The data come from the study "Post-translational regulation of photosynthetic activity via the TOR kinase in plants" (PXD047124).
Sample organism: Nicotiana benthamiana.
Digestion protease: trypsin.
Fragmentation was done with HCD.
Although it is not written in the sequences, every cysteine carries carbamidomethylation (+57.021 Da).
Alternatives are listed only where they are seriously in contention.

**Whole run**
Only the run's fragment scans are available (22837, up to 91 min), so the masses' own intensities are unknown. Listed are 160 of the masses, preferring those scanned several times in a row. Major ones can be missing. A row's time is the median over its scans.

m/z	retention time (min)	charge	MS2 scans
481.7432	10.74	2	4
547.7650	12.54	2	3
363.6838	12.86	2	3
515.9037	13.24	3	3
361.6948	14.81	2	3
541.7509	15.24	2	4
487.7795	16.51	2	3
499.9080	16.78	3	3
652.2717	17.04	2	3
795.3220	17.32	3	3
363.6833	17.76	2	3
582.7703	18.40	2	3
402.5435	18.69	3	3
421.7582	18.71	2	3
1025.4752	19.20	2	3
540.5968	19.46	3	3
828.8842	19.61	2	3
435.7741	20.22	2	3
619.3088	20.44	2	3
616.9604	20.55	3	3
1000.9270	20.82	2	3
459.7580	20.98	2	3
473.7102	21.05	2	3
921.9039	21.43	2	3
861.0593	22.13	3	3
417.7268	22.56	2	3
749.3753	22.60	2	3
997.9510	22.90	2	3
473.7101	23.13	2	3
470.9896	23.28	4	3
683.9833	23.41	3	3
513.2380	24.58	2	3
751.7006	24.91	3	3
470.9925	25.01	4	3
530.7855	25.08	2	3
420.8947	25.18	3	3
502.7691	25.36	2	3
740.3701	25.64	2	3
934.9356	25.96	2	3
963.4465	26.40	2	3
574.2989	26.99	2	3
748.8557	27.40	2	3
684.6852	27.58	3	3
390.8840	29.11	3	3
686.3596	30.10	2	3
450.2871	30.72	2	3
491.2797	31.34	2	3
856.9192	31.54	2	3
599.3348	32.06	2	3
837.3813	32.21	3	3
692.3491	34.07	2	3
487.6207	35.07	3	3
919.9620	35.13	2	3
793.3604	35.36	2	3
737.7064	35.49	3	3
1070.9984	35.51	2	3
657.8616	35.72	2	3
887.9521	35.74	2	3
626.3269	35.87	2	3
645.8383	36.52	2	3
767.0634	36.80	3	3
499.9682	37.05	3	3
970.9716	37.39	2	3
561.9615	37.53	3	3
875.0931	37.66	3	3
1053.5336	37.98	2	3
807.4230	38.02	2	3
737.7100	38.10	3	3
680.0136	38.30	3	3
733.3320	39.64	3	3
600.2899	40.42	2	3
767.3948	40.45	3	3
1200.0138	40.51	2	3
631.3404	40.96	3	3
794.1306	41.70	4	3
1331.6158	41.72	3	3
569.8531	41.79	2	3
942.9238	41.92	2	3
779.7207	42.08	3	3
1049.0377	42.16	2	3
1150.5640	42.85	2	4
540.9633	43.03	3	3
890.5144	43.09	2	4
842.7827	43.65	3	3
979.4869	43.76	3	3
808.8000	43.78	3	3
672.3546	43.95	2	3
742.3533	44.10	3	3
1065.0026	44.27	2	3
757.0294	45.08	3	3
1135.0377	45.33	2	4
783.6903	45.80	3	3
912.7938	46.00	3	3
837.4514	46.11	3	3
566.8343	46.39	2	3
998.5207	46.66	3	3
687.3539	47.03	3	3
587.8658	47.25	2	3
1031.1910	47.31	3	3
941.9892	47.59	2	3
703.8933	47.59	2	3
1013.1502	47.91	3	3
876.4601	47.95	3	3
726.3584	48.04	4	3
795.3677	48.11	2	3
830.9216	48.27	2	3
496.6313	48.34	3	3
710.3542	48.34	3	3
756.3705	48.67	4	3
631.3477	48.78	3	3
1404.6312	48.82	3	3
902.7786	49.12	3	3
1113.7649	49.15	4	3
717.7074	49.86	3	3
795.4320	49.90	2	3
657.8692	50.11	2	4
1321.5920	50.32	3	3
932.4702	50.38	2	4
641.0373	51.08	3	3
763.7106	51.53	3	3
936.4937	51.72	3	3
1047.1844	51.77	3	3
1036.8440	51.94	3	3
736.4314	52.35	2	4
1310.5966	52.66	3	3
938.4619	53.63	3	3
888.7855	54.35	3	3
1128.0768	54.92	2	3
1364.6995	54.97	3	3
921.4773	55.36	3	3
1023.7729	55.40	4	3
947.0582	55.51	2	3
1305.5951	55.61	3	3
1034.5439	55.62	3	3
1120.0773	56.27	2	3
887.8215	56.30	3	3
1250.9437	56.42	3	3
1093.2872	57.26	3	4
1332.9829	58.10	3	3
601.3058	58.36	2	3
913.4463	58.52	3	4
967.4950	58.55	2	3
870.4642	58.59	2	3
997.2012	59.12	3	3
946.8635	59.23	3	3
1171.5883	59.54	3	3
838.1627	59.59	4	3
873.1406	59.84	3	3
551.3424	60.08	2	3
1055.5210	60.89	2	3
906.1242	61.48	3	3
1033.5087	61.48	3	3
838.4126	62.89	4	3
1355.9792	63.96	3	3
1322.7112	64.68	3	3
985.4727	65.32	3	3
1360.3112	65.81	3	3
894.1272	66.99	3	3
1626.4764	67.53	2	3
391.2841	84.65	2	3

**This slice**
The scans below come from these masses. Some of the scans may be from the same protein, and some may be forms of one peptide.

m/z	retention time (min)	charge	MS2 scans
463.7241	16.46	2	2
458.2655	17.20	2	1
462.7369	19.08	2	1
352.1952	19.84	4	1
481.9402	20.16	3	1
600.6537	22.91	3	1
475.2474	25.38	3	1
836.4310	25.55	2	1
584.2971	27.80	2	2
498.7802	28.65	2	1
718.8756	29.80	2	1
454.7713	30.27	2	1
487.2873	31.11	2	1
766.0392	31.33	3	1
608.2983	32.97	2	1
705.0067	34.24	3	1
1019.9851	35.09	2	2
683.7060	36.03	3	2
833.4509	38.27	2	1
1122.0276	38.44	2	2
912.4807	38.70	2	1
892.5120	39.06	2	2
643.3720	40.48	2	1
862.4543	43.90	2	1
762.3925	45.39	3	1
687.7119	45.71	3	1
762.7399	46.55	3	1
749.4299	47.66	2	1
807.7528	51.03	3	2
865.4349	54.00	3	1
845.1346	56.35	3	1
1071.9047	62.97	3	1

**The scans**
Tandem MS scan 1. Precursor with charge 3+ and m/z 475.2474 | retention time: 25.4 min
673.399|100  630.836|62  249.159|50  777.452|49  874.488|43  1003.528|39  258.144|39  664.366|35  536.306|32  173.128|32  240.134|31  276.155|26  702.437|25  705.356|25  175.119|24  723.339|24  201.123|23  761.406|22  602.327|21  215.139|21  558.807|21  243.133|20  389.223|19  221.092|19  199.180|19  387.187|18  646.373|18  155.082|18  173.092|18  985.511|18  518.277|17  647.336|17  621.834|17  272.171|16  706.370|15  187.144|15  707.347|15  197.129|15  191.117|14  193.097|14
Explained peaks:
y11 2+: 630.836
y7: 874.488
y8: 1003.528
y2-H2O: 258.144
y2: 276.155
y6: 761.406
y10 2+: 602.327
y9 2+: 558.807
b2: 221.092
y3-H2O: 387.187
y5: 646.373
y8-H2O: 985.511
y4: 518.277
y11-H2O 2+: 621.834
a2: 193.097
Sequence: YGSLELDKLEEK
Confidence: very high

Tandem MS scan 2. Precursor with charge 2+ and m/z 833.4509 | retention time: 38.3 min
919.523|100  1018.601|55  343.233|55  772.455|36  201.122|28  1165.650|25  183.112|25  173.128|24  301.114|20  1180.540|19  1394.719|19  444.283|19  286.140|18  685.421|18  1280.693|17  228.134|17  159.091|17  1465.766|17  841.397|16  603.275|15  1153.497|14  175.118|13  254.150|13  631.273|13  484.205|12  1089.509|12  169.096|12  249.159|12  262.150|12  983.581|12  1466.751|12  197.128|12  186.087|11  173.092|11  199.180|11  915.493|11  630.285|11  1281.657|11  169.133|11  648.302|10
Explained peaks:
y9: 919.523
y10: 1018.601
y3: 343.233
y8: 772.455
b2: 201.122
y11: 1165.650
b2-H2O: 183.112
a2: 173.128
internal AND: 301.114
y13: 1394.719
y4: 444.283
y7: 685.421
y12: 1280.693
y14: 1465.766
b3-H2O: 254.150
b6-NH3: 631.273
b5-NH3: 484.205
internal PV: 197.128
internal AN: 186.087
internal TA: 173.092
b6-H2O: 630.285
internal PV-CO: 169.133
b6: 648.302
Sequence: VTANDFVFSGLATPVK
Confidence: high

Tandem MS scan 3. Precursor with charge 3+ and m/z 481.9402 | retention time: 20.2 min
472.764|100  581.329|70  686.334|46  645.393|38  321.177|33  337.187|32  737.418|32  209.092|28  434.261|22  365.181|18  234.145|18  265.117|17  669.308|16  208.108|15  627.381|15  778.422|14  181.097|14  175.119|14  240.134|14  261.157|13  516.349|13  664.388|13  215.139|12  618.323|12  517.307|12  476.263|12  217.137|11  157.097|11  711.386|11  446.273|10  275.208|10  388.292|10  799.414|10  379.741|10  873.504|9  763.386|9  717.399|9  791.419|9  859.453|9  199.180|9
Explained peaks:
b6: 686.334
y5: 645.393
b6-NH3: 669.308
y5-H2O: 627.381
b2-H2O: 240.134
y4: 516.349
parent-NH3 3+: 476.263
y2: 275.208
y3: 388.292
b7: 799.414
y6 2+: 379.741
y7: 873.504
Sequence: KELAEDIEQLKK
Confidence: very high

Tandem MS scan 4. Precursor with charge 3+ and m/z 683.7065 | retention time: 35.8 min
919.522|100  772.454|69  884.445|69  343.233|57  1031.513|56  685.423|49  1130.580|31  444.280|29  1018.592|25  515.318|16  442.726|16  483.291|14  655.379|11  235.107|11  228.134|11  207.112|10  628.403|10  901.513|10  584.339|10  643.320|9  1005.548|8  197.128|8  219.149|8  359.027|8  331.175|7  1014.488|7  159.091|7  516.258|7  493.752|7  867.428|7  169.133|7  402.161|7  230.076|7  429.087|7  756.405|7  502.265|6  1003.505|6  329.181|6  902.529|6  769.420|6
Relative to scan 2, this peptide measures about 383.21 Da heavier. The peaks in common include that scan's y3, y4, y7, y8, y9 and y10. Shifted by that mass: that scan's b2 to 584.339 (b6 here), b6 to 1031.513 (b10 here).
Explained peaks:
y9: 919.522
y8: 772.454
b9: 884.445
y3: 343.233
b10: 1031.513
y7: 685.423
b11: 1130.580
y4: 444.280
y10: 1018.592
y5: 515.318
b9 2+: 442.726
b5: 483.291
b7: 655.379
internal FS: 235.107
internal FS-CO: 207.112
y6: 628.403
y9-H2O: 901.513
b6: 584.339
internal PV: 197.128
b10-NH3: 1014.488
b10 2+: 516.258
internal PV-CO: 169.133
internal TAND: 402.161
internal ND: 230.076
internal SGLA: 329.181
b8: 769.420
Sequence: KPSAVTANDFVFSGLATPVK
Confidence: very high

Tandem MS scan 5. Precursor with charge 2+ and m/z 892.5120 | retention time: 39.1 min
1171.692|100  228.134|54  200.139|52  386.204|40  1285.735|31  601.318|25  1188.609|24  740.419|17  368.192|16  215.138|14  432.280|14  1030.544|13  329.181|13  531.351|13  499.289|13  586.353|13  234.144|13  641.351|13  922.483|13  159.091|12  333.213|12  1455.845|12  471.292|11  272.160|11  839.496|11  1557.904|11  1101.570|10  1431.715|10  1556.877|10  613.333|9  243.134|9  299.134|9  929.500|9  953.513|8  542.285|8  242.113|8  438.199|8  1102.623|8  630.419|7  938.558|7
Explained peaks:
y11: 1171.692
b2: 228.134
a2: 200.139
b4: 386.204
y12: 1285.735
b4-H2O: 368.192
internal IT: 215.138
y4: 432.280
b3: 329.181
y5: 531.351
b5: 499.289
y11 2+: 586.353
y2: 234.144
internal PETTLV: 641.351
y3: 333.213
y14: 1455.845
a5: 471.292
internal ITG: 272.160
y15: 1556.877
b6: 613.333
internal PETTL: 542.285
y6: 630.419
Sequence: NITGLNPETTLVVVVSK
Confidence: very high

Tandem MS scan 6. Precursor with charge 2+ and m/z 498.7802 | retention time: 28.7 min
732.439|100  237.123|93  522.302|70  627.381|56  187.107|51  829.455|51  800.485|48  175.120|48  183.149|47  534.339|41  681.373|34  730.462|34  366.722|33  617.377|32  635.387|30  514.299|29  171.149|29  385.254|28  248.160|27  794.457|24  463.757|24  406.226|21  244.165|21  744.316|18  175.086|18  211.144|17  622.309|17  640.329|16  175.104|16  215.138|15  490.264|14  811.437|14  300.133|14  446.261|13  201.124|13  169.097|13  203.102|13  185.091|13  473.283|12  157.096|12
Explained peaks:
y1: 175.120
y4: 534.339
y5: 681.373
y6-CH4SO: 730.462
y5-CH4SO: 617.377
y6: 794.457
parent-NH3 2+: 490.264
b2: 203.102
b2-H2O: 185.091
Sequence: TTLM(ox)FVIR
Confidence: very high

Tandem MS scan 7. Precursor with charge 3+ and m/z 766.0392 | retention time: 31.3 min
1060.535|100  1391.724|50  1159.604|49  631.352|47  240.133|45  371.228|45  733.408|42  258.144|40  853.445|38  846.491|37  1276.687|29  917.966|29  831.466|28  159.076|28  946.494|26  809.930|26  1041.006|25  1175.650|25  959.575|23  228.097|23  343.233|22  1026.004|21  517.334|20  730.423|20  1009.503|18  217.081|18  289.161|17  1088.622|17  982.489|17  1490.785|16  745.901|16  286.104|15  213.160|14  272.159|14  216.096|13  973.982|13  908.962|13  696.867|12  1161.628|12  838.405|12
Explained peaks:
y12: 1391.724
internal LKE: 371.228
y6: 733.408
y2-H2O: 258.144
y16 2+: 853.445
y7: 846.491
y11: 1276.687
y17 2+: 917.966
b2: 159.076
y15 2+: 809.930
y10: 1175.650
y8: 959.575
b3-H2O: 228.097
y19 2+: 1026.004
y4: 517.334
internal SE: 217.081
y9: 1088.622
y18 2+: 982.489
y13: 1490.785
y13 2+: 745.901
internal SGA: 216.096
y18-NH3 2+: 973.982
y17-H2O 2+: 908.962
Sequence: ASSSEESGAVDTSELLTDLKEK
Confidence: very high

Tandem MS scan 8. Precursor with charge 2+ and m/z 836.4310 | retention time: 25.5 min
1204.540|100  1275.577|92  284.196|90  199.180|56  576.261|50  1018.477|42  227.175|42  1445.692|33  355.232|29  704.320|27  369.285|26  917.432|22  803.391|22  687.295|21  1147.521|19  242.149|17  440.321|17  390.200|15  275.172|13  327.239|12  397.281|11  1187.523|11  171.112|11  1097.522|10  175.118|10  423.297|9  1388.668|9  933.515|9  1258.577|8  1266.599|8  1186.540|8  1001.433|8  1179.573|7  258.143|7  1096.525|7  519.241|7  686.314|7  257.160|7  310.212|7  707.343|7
Explained peaks:
y11: 1204.540
y12: 1275.577
b3: 284.196
a2: 199.180
y5: 576.261
y9: 1018.477
b2: 227.175
y14: 1445.692
internal LGLA: 355.232
y6: 704.320
a4: 369.285
y8: 917.432
y7: 803.391
y6-NH3: 687.295
y10: 1147.521
internal GLA: 242.149
y3: 390.200
y2: 275.172
b4: 397.281
y11-NH3: 1187.523
internal LG: 171.112
y13: 1388.668
y11-H2O: 1186.540
y2-NH3: 258.143
y4: 519.241
y6-H2O: 686.314
y2-H2O: 257.160
Sequence: LLGLAGETNVQGEDQK
Confidence: very high

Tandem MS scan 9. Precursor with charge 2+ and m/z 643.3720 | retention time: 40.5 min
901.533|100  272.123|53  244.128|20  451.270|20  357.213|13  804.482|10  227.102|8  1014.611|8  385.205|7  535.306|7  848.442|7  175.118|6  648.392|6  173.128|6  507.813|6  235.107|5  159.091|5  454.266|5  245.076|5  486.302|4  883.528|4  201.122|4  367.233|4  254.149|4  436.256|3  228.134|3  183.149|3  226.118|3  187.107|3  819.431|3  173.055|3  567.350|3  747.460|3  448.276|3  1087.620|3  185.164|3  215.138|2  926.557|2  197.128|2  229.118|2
Explained peaks:
y9: 901.533
b3: 272.123
a3: 244.128
y9 2+: 451.270
a4: 357.213
y8: 804.482
y10: 1014.611
b4: 385.205
y5: 535.306
y6: 648.392
internal LS-CO: 173.128
y10 2+: 507.813
internal PGVLS: 454.266
y9-H2O: 883.528
internal LS: 201.122
internal GVLP: 367.233
internal PGV: 254.149
b2: 173.055
internal PGVLSL: 567.350
y7: 747.460
y4: 448.276
Sequence: N(deam)GVLPGVLSLSTK
Confidence: very high

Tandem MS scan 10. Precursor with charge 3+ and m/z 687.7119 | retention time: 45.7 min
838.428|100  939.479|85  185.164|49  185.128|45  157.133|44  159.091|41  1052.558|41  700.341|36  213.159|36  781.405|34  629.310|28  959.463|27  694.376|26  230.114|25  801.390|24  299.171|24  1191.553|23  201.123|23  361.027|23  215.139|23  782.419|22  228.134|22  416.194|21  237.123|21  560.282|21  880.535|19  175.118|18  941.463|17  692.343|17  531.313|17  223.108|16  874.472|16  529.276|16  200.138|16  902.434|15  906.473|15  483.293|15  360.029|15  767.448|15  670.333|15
Explained peaks:
y8: 838.428
y9: 939.479
b2: 185.128
a2: 157.133
y10: 1052.558
y7: 781.405
y6: 694.376
internal LNA: 299.171
b9: 880.535
y5: 531.313
b5: 483.293
b8: 767.448
Sequence: ALLNAIGNLELTGSYAEALK
Confidence: very high

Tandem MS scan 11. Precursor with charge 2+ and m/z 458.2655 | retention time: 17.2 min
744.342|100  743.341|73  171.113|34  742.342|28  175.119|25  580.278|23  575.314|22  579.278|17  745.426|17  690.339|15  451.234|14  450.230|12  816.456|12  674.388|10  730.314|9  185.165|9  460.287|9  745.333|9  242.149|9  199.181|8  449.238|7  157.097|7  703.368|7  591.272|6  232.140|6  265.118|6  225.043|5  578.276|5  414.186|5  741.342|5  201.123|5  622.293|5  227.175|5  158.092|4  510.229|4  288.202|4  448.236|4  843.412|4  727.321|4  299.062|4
Explained peaks:
b2: 171.113
y1: 175.119
y5: 575.314
y7: 745.426
y8: 816.456
y6: 674.388
y4: 460.287
b3: 242.149
y1-NH3: 158.092
Sequence: VAAVDIATR
Confidence: very high

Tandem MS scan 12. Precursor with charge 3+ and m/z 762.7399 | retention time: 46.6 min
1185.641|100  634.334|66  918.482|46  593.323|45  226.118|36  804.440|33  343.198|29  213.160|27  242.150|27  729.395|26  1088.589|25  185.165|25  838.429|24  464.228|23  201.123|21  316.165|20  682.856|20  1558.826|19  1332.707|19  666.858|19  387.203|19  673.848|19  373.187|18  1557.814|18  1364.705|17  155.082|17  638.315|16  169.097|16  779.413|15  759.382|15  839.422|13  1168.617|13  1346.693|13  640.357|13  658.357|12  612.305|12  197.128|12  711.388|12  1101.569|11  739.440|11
Explained peaks:
y12: 1185.641
y6: 634.334
y9: 918.482
y12 2+: 593.323
internal PQ: 226.118
y8: 804.440
b4: 343.198
b3: 242.150
b8: 729.395
y11: 1088.589
y4: 464.228
internal VT: 201.123
internal PAF: 316.165
y15 13C: 1558.826
y13: 1332.707
y13 2+: 666.858
internal PAFA: 387.203
internal PQF: 373.187
y15: 1557.814
internal PG: 155.082
internal PA: 169.097
y15 2+: 779.413
y12-NH3: 1168.617
b7: 658.357
b8-H2O: 711.388
b11: 1101.569
Sequence: AAVTPAFAPQFPGLNGLGISMAR
Confidence: very high
Looks chimeric with: LVIADVAGLAPGTGTLTVFTNEK, 3+, precursor 763.10. Ions: b2 213.160, y5 638.315, b8 739.440, y7 838.429, y13 1364.705

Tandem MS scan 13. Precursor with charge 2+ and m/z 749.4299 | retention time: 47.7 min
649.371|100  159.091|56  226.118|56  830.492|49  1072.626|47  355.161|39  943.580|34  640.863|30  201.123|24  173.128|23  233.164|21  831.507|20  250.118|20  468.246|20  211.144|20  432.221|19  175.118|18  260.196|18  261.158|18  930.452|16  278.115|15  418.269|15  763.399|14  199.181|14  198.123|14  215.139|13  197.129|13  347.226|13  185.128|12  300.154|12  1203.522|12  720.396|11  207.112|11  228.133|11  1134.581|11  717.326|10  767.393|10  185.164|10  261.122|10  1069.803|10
Explained peaks:
y12 2+: 649.371
y8: 830.492
y10: 1072.626
internal PQE: 355.161
y9: 943.580
y12-NH3 2+: 640.863
b2: 201.123
a2: 173.128
internal PQEL: 468.246
y2: 260.196
y4: 418.269
y3: 347.226
internal ELG: 300.154
Sequence: LSPQELGELIASIK
Confidence: very high

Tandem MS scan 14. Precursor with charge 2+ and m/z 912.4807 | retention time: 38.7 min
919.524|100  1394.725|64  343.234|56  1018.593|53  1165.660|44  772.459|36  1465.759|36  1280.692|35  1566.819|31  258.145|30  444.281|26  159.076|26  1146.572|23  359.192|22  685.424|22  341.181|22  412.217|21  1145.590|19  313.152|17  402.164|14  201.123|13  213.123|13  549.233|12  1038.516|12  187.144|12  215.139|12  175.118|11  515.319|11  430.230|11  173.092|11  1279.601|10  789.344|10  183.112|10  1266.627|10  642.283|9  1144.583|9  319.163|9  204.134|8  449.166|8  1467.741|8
Compared with scan 2, this peptide measures about 158.06 Da heavier. Recurring here: that scan's y7, y8, y9, y10, y11, y12, y13 and y14.
Explained peaks:
y9: 919.524
y13: 1394.725
y3: 343.234
y10: 1018.593
y11: 1165.660
y8: 772.459
y14: 1465.759
y12: 1280.692
y15: 1566.819
b3: 258.145
y4: 444.281
b2: 159.076
b4: 359.192
y7: 685.424
b4-H2O: 341.181
b5-H2O: 412.217
internal TAND: 402.164
internal VT: 201.123
y5: 515.319
b5: 430.230
internal TA: 173.092
b8-NH3: 789.344
internal VT-H2O: 183.112
Sequence: SAVTANDFVFSGLATPVK
Confidence: very high

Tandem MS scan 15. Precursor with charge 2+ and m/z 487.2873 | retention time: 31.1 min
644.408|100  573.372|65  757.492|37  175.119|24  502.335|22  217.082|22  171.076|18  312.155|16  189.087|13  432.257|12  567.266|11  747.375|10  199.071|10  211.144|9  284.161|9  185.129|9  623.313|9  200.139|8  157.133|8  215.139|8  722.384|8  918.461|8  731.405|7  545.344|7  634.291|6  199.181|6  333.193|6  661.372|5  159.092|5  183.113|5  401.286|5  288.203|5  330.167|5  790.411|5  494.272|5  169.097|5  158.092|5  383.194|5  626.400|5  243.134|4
Explained peaks:
y5: 644.408
y6: 757.492
y1: 175.119
b2: 217.082
b3-H2O: 312.155
a2: 189.087
b2-H2O: 199.071
y3: 401.286
y2: 288.203
b3: 330.167
y1-NH3: 158.092
y5-H2O: 626.400
Sequence: ESLDKLIR
Confidence: moderate
Looks chimeric with: IRDLYEQIVASR, 3+, precursor 488.27. Ions: y4 432.257, y5 545.344, b6 790.411, b7 918.461

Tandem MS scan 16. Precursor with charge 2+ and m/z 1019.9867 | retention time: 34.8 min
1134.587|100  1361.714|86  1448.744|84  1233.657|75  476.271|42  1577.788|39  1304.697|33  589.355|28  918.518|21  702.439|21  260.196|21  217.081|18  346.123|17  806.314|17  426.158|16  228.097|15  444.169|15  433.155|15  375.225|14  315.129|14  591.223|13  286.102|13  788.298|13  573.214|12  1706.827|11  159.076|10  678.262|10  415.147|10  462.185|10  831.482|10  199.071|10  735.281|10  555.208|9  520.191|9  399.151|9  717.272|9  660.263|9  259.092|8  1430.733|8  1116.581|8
Relative to scan 7, the neutral mass is about 257.14 Da lighter. The peaks in common include that scan's b2. Shifted by that mass: that scan's y4 to 260.196 (y2 here), y6 to 476.271 (y4 here), y7 to 589.355 (y5 here), y8 to 702.439 (y6 here), y9 to 831.482 (y7 here).
Explained peaks:
y10: 1134.587
y13: 1361.714
y14: 1448.744
y11: 1233.657
y4: 476.271
y15: 1577.788
y12: 1304.697
y5: 589.355
y8: 918.518
y6: 702.439
y2: 260.196
internal SE: 217.081
internal SEE: 346.123
b9: 806.314
b3-H2O: 228.097
b5-H2O: 444.169
internal SSEE: 433.155
y3: 375.225
b4-H2O: 315.129
b6: 591.223
b9-H2O: 788.298
b6-H2O: 573.214
y16: 1706.827
b2: 159.076
b7: 678.262
b5: 462.185
y7: 831.482
internal SE-H2O: 199.071
b8: 735.281
b8-H2O: 717.272
internal EE: 259.092
y14-H2O: 1430.733
y10-H2O: 1116.581
Sequence: ASSSEESGAVDTSELLTDLK
Confidence: very high

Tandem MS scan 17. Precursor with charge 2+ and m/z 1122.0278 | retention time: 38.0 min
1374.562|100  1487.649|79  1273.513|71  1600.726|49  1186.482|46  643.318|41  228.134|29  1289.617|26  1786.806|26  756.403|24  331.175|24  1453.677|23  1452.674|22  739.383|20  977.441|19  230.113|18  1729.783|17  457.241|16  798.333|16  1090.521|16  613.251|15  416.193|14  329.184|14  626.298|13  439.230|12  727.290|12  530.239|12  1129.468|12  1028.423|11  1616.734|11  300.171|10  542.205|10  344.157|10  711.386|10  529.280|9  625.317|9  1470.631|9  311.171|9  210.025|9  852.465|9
Explained peaks:
y12: 1289.617
y13 13C: 1453.677
y13: 1452.674
y9: 977.441
y15: 1729.783
y10: 1090.521
b4: 344.157
Sequence: ANTGGINYYAQLTDDAEGLEK
Confidence: moderate
Alternatives: ANTGIGNYYAQLTDDAEGLEK (very low)
Two adjacent residues could be the other way round.

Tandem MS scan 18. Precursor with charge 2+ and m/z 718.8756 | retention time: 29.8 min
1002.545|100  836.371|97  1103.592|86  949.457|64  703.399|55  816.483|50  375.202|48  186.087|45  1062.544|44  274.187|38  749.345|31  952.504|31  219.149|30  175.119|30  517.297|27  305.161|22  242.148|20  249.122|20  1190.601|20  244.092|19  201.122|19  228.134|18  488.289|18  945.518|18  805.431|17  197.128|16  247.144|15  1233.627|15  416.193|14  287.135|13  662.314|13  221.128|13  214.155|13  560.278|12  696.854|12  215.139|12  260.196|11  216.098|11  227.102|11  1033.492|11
Explained peaks:
y8: 836.371
y9: 949.457
b3: 375.202
y10: 1062.544
y2: 274.187
y7: 749.345
a2: 219.149
y1: 175.119
y11: 1190.601
b4: 488.289
b2: 247.144
y6: 662.314
Sequence: FVQLLSSASDDVR
Confidence: very high

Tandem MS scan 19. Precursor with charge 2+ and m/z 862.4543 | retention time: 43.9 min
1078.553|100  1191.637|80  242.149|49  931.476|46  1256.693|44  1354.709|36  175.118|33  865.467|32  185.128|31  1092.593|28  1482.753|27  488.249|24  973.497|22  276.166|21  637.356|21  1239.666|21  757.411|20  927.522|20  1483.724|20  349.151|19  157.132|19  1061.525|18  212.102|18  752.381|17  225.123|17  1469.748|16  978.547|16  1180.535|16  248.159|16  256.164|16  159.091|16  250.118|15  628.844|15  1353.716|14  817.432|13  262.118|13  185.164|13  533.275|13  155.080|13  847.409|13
Explained peaks:
y9: 1078.553
y10: 1191.637
y8: 931.476
y11: 1354.709
y1: 175.118
b2: 185.128
internal ANY: 349.151
a2: 157.132
y9-NH3: 1061.525
b3: 256.164
y7: 817.432
internal FN: 262.118
b5: 533.275
Sequence: ALANYLFNTEEALVR
Confidence: very high

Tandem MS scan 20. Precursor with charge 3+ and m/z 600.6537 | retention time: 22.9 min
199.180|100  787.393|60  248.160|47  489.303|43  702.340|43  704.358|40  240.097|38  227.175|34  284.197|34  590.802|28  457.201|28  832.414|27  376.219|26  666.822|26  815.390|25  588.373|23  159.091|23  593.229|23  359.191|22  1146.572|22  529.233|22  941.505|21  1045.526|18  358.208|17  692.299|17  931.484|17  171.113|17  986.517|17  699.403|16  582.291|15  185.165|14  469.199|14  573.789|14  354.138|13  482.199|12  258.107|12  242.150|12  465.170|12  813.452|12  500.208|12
Relative to scan 8, this peptide measures about 128.09 Da heavier. Shared peaks include scan 8's b2 and b3. Shifted by that mass: scan 8's y5 to 704.358 (y6 here), y6 to 832.414 (y7 here), y7 to 931.484 (y8 here), y8 to 1045.526 (y9 here), y9 to 1146.572 (y10 here).
Explained peaks:
a2: 199.180
y15 2+: 787.393
y13 2+: 702.340
y6: 704.358
internal AGE-H2O: 240.097
b2: 227.175
b3: 284.197
y7: 832.414
y12 2+: 666.822
y7-NH3: 815.390
y10: 1146.572
y9: 1045.526
y8: 931.484
internal LG: 171.113
y10 2+: 573.789
internal AGE: 258.107
internal GLA: 242.150
Sequence: LLGLAGETNVQGEDQKK
Confidence: very high

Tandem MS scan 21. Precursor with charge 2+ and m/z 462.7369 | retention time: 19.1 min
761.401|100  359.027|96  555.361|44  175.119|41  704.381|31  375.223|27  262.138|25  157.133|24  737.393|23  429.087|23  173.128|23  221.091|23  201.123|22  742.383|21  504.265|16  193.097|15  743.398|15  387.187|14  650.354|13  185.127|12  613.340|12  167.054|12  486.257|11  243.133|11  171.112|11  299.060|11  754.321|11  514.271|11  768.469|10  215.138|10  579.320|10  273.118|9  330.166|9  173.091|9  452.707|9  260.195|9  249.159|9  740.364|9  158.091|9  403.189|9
Against scan 1, this peptide measures about 499.26 Da lighter. Recurring here: that scan's b2. Shifted by that mass: that scan's y6 to 262.138 (y2 here), y7 to 375.223 (y3 here), y8 to 504.265 (y4 here).
Explained peaks:
y7: 761.401
y6: 704.381
y3: 375.223
y2: 262.138
b2: 221.091
y4: 504.265
a2: 193.097
y7-H2O: 743.398
internal GSLE: 387.187
y4-H2O: 486.257
internal SLE: 330.166
Sequence: YGSLELDK
Confidence: very high

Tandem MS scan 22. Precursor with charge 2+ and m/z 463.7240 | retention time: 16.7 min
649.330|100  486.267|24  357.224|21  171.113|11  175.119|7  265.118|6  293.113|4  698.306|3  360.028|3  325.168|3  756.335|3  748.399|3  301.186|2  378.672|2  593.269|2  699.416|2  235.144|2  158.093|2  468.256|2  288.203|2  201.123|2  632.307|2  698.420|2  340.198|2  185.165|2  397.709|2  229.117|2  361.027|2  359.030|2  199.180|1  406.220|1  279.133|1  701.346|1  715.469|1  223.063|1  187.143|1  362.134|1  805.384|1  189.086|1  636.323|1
Explained peaks:
b2: 171.113
y1: 175.119
y6: 756.335
y6 2+: 378.672
y5: 593.269
y1-NH3: 158.093
Sequence: LGYSM(ox)PSR
Confidence: low

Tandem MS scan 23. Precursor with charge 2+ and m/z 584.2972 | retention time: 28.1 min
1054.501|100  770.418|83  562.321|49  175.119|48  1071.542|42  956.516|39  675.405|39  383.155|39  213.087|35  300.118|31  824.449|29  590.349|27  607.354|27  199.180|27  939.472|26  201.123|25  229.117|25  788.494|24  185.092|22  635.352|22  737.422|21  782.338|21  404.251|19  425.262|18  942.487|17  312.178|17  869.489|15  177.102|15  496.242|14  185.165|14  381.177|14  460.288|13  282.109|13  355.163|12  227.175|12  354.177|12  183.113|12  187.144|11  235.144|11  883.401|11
Explained peaks:
y10: 1054.501
y8: 824.449
y6: 590.349
y9: 939.472
a2: 201.123
b2: 229.117
y7: 737.422
y4: 404.251
Sequence: IDDSFSVGSLK
Confidence: very high

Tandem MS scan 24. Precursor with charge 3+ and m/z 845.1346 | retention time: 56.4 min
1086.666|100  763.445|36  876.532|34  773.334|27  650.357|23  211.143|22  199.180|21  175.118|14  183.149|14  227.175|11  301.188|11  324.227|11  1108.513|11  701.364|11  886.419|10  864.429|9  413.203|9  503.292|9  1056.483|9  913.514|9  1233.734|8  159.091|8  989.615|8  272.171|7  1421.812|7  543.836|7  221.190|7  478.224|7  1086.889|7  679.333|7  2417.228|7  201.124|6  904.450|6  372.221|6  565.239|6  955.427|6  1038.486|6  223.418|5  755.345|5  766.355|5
Explained peaks:
y9: 1086.666
y6: 763.445
y7: 876.532
y5: 650.357
internal IP: 211.143
a2: 199.180
y1: 175.118
internal IP-CO: 183.149
b2: 227.175
b3: 324.227
internal PTVD: 413.203
y4: 503.292
y10: 1233.734
y8: 989.615
y12: 1421.812
y9 2+: 543.836
internal TV: 201.124
Sequence: LIPTVDTSGDISTFPLIIFQVTR
Confidence: very high

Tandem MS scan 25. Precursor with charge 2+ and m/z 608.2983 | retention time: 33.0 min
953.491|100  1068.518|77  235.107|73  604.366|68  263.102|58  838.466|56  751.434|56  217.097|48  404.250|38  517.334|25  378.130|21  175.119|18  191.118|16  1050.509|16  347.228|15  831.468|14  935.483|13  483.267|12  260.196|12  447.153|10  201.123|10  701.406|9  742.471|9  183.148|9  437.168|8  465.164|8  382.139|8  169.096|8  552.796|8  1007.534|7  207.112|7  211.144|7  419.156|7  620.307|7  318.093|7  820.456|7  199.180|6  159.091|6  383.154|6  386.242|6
Explained peaks:
y9: 953.491
y10: 1068.518
a2: 235.107
y6: 604.366
b2: 263.102
y8: 838.466
y7: 751.434
y4: 404.250
y5: 517.334
b3: 378.130
y10-H2O: 1050.509
y3: 347.228
y9-H2O: 935.483
y2: 260.196
b4-H2O: 447.153
internal SL: 201.123
a4: 437.168
b4: 465.164
internal DDS: 318.093
y8-H2O: 820.456
y4-H2O: 386.242
Sequence: FDDSFSLGSIK
Confidence: very high

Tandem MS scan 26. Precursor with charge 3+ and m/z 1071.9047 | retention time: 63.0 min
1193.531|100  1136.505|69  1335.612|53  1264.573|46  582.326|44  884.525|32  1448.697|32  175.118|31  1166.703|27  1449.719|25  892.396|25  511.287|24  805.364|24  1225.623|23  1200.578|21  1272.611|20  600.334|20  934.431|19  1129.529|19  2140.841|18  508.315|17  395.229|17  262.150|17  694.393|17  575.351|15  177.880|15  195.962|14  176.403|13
Explained peaks:
y12: 1193.531
y11: 1136.505
y14: 1335.612
y13: 1264.573
b7-H2O: 582.326
y15: 1448.697
y1: 175.118
y9: 892.396
b6-H2O: 511.287
y8: 805.364
y13-CH4SO: 1200.578
b7: 600.334
Sequence: GSLGTIAPIAIGFIVGANILAAGPFSGGSM(ox)NPAR
Confidence: high

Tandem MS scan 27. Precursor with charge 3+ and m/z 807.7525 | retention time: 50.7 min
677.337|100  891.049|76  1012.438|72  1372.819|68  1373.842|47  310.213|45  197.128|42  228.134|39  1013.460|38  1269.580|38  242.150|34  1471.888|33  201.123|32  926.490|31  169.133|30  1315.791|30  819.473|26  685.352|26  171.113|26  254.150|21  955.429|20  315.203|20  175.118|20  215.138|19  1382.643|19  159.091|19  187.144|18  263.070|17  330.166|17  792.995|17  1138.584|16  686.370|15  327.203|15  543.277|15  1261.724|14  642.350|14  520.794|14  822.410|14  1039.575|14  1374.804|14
Explained peaks:
y6: 677.337
y9: 1012.438
y12: 1269.580
b2: 242.150
b9: 926.490
b7: 685.352
y8: 955.429
y1: 175.118
b5: 543.277
b10: 1039.575
Sequence: IQVSDAAIQLLGSLGYDPNYGAR
Confidence: high

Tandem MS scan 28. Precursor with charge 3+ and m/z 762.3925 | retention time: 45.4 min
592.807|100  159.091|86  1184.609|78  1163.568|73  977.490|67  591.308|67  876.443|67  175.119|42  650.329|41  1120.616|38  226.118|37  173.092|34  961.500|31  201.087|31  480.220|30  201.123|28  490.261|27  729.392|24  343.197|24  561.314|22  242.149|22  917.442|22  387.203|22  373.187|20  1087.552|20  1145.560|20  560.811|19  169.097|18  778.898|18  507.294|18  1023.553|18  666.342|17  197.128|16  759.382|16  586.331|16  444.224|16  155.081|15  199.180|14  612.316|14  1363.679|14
Explained peaks:
y12 2+: 592.807
y12: 1184.609
y1: 175.119
y6: 650.329
y12-CH4SO: 1120.616
y4: 480.220
b8: 729.392
b4: 343.197
y12-CH4SO 2+ 13C: 561.314
b3: 242.149
y9: 917.442
internal PAFA: 387.203
internal PQF: 373.187
y11: 1087.552
y12-CH4SO 2+: 560.811
y15 2+: 778.898
y11-CH4SO: 1023.553
y13 2+: 666.342
y6-CH4SO: 586.331
internal FAPQ: 444.224
internal PAFAPQ: 612.316
Sequence: AAVTPAFAPQFPGLN(-nh3)GLGISM(ox)AR
Confidence: very low

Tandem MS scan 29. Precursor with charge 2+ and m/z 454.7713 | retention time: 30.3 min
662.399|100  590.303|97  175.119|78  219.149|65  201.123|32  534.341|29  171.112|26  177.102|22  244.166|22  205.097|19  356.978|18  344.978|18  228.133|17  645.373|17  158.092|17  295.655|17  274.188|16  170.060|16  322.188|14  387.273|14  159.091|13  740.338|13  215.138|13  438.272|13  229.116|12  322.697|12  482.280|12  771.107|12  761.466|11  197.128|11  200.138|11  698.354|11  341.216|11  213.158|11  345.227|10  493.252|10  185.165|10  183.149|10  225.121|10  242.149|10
Explained peaks:
y5: 662.399
y1: 175.119
a2: 219.149
y4: 534.341
y5-NH3: 645.373
y1-NH3: 158.092
y2: 274.188
y3: 387.273
y6: 761.466
Sequence: FVQFLVR
Confidence: very high

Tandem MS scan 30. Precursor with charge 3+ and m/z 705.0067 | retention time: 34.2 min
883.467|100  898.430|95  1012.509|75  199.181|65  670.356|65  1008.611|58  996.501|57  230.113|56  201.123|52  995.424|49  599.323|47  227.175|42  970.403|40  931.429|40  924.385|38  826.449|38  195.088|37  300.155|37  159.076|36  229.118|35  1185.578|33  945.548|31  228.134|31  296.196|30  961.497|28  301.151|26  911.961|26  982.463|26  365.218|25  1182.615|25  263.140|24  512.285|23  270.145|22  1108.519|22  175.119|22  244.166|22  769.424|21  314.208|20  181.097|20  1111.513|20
Explained peaks: nothing assigned
Sequence: no peptide assigned

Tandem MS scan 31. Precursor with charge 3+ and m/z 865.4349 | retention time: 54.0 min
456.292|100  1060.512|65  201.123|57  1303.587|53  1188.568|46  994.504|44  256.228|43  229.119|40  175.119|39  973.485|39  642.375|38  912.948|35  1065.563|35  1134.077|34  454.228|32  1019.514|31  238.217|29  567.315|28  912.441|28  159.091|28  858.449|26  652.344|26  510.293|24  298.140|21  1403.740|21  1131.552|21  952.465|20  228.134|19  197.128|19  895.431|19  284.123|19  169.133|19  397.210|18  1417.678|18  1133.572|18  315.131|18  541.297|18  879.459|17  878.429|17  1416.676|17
Explained peaks:
y4: 456.292
y9: 1060.512
internal VE-CO: 201.123
y12: 1303.587
y11: 1188.568
b10: 994.504
internal VE: 229.119
y1: 175.119
y8: 973.485
y5: 642.375
b11: 1065.563
W immonium: 159.091
y7: 858.449
internal PVEAL: 510.293
y10: 1131.552
b2: 228.134
internal PV: 197.128
internal PV-CO: 169.133
internal PVEA: 397.210
y13 13C: 1417.678
internal NEA: 315.131
b5: 541.297
y13: 1416.676
Sequence: LNEALAGPVEALLDGASDDTWPAIR
Confidence: high

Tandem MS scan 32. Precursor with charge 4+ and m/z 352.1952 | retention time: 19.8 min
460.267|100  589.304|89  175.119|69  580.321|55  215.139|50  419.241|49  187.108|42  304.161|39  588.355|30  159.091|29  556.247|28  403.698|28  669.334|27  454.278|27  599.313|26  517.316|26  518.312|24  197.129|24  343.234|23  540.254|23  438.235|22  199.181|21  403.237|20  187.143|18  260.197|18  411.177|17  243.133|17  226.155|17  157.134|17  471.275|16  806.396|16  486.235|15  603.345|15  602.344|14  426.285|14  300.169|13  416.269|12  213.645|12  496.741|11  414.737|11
Explained peaks:
y5: 580.321
W immonium: 159.091
y7 2+: 403.237
b2: 300.169
Sequence: IWDSVPKPQAHK
Confidence: high

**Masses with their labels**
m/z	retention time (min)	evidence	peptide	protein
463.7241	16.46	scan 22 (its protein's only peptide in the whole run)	LGYSM(ox)PSR (only a guess)	Uncharacterized protein LOC142163163 (A0AC58RUX7), if the peptide is right (rests on one peptide)
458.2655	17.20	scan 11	VAAVDIATR	CHLD
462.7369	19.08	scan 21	YGSLELDK	Alpha-1,4 glucan phosphorylase (A0A1U7VPN5)
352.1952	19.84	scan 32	IWDSVPKPQAHK	Protein ROOT HAIR DEFECTIVE 3 homolog (A0A1U7W4M5)
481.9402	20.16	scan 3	KELAEDIEQLKK	Protein CURVATURE THYLAKOID 1A, chloroplastic (A0A1U7VXT6)
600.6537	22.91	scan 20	LLGLAGETNVQGEDQKK	Fructose-1,6-bisphosphatase, cytosolic (A0A1S4BE66)
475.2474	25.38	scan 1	YGSLELDKLEEK	Alpha-1,4 glucan phosphorylase (A0A1U7VPN5)
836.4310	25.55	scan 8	LLGLAGETNVQGEDQK	Fructose-1,6-bisphosphatase, cytosolic (A0A1S4BE66)
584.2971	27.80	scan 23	IDDSFSVGSLK	a variant or close relative of RT-TIP (A0A1U7Y4Q3)
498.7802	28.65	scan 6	TTLM(ox)FVIR	Protein ROOT HAIR DEFECTIVE 3 homolog (A0A1U7W4M5)
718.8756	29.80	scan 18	FVQLLSSASDDVR	a variant or close relative of Importin subunit alpha (A1YUL9)
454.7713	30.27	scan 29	FVQFLVR	a variant or close relative of Importin subunit alpha (A1YUL9)
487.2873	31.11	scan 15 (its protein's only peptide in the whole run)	ESLDKLIR (uncertain)	Uncharacterized protein LOC142177431 (A0AC58TXY6), if the peptide is right (rests on one peptide)
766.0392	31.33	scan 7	ASSSEESGAVDTSELLTDLKEK	Protein CURVATURE THYLAKOID 1A, chloroplastic (A0A1U7VXT6)
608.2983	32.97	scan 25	FDDSFSLGSIK	RT-TIP (A0A1U7Y4Q3)
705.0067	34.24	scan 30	unknown	-
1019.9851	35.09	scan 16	ASSSEESGAVDTSELLTDLK	Protein CURVATURE THYLAKOID 1A, chloroplastic (A0A1U7VXT6)
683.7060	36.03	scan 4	KPSAVTANDFVFSGLATPVK	Germin-like protein (A0A1U7WYB1)
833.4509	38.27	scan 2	VTANDFVFSGLATPVK	Germin-like protein (A0A1U7WYB1)
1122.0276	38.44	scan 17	ANTGGINYYAQLTDDAEGLEK (uncertain)	Importin subunit alpha (A1YUL9), if the peptide is right
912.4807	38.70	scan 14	SAVTANDFVFSGLATPVK	Germin-like protein (A0A1U7WYB1)
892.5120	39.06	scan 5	NITGLNPETTLVVVVSK	Glucose-6-phosphate isomerase (A0A1U7W9S1)
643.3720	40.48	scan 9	N(deam)GVLPGVLSLSTK	Protein ROOT HAIR DEFECTIVE 3 homolog (A0A1U7W4M5)
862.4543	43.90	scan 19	ALANYLFNTEEALVR	Chaperone protein ClpB3, chloroplastic (A0A1U7X6J4)
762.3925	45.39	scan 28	AAVTPAFAPQFPGLN(-nh3)GLGISM(ox)AR (only a guess)	Germin-like protein (A0A1U7WYB1), if the peptide is right
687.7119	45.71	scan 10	ALLNAIGNLELTGSYAEALK	Alpha-1,4 glucan phosphorylase (A0A1U7VPN5)
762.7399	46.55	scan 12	AAVTPAFAPQFPGLNGLGISMAR	Germin-like protein (A0A1U7WYB1)
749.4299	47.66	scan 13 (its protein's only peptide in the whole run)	LSPQELGELIASIK	Glutamyl-tRNA(Gln) amidotransferase subunit B, chloroplastic/mitochondrial (A0A1S4BCN1) (rests on one peptide)
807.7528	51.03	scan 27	IQVSDAAIQLLGSLGYDPNYGAR	Chaperone protein ClpB3, chloroplastic (A0A1U7X6J4)
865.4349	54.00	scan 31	LNEALAGPVEALLDGASDDTWPAIR	Protein ROOT HAIR DEFECTIVE 3 homolog (A0A1U7W4M5)
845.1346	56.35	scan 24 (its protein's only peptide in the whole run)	LIPTVDTSGDISTFPLIIFQVTR	Shikimate O-hydroxycinnamoyltransferase-like (A0A1U7Y8Z3) (rests on one peptide)
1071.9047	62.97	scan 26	GSLGTIAPIAIGFIVGANILAAGPFSGGSM(ox)NPAR	RT-TIP (A0A1U7Y4Q3)

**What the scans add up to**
- Scans 1, 10 and 21: 3 peptides of Alpha-1,4 glucan phosphorylase (LOC104216050, A0A1U7VPN5, Nicotiana sylvestris). These scans cover residues 155-174 and 476-487 of its 976 residues.
- Scans 2, 4, 12 and 14: 4 peptides of Germin-like protein (LOC104233238, A0A1U7WYB1, Nicotiana sylvestris). These scans cover residues 41-60 and 67-89 of its 210 residues. Scan 28 may belong here too.
- Scans 3, 7 and 16: 3 peptides of Protein CURVATURE THYLAKOID 1A, chloroplastic (LOC104222951, A0A1U7VXT6, Nicotiana sylvestris). These scans cover residues 66-87 and 151-162 of its 168 residues.
- Scans 6, 9, 31 and 32: 4 peptides of Protein ROOT HAIR DEFECTIVE 3 homolog (LOC104220115, A0A1U7W4M5, Nicotiana sylvestris). These scans cover residues 166-173, 194-205, 466-490 and 734-746 of its 819 residues.
- Scans 8 and 20: 2 peptides of Fructose-1,6-bisphosphatase, cytosolic (LOC107807379, A0A1S4BE66, Nicotiana tabacum). These scans cover residues 59-75 of its 340 residues.
- Scans 18 and 29: 2 peptides of Importin subunit alpha (A1YUL9, Nicotiana benthamiana) or of its close relatives. Scan 17 may belong here too.
- Scans 19 and 27: 2 peptides of Chaperone protein ClpB3, chloroplastic (LOC104234577, A0A1U7X6J4, Nicotiana sylvestris). These scans cover residues 700-714 and 881-903 of its 974 residues.
- Scans 23, 25 and 26: 3 peptides of RT-TIP (LOC104240606, A0A1U7Y4Q3, Nicotiana sylvestris) or of its close relatives.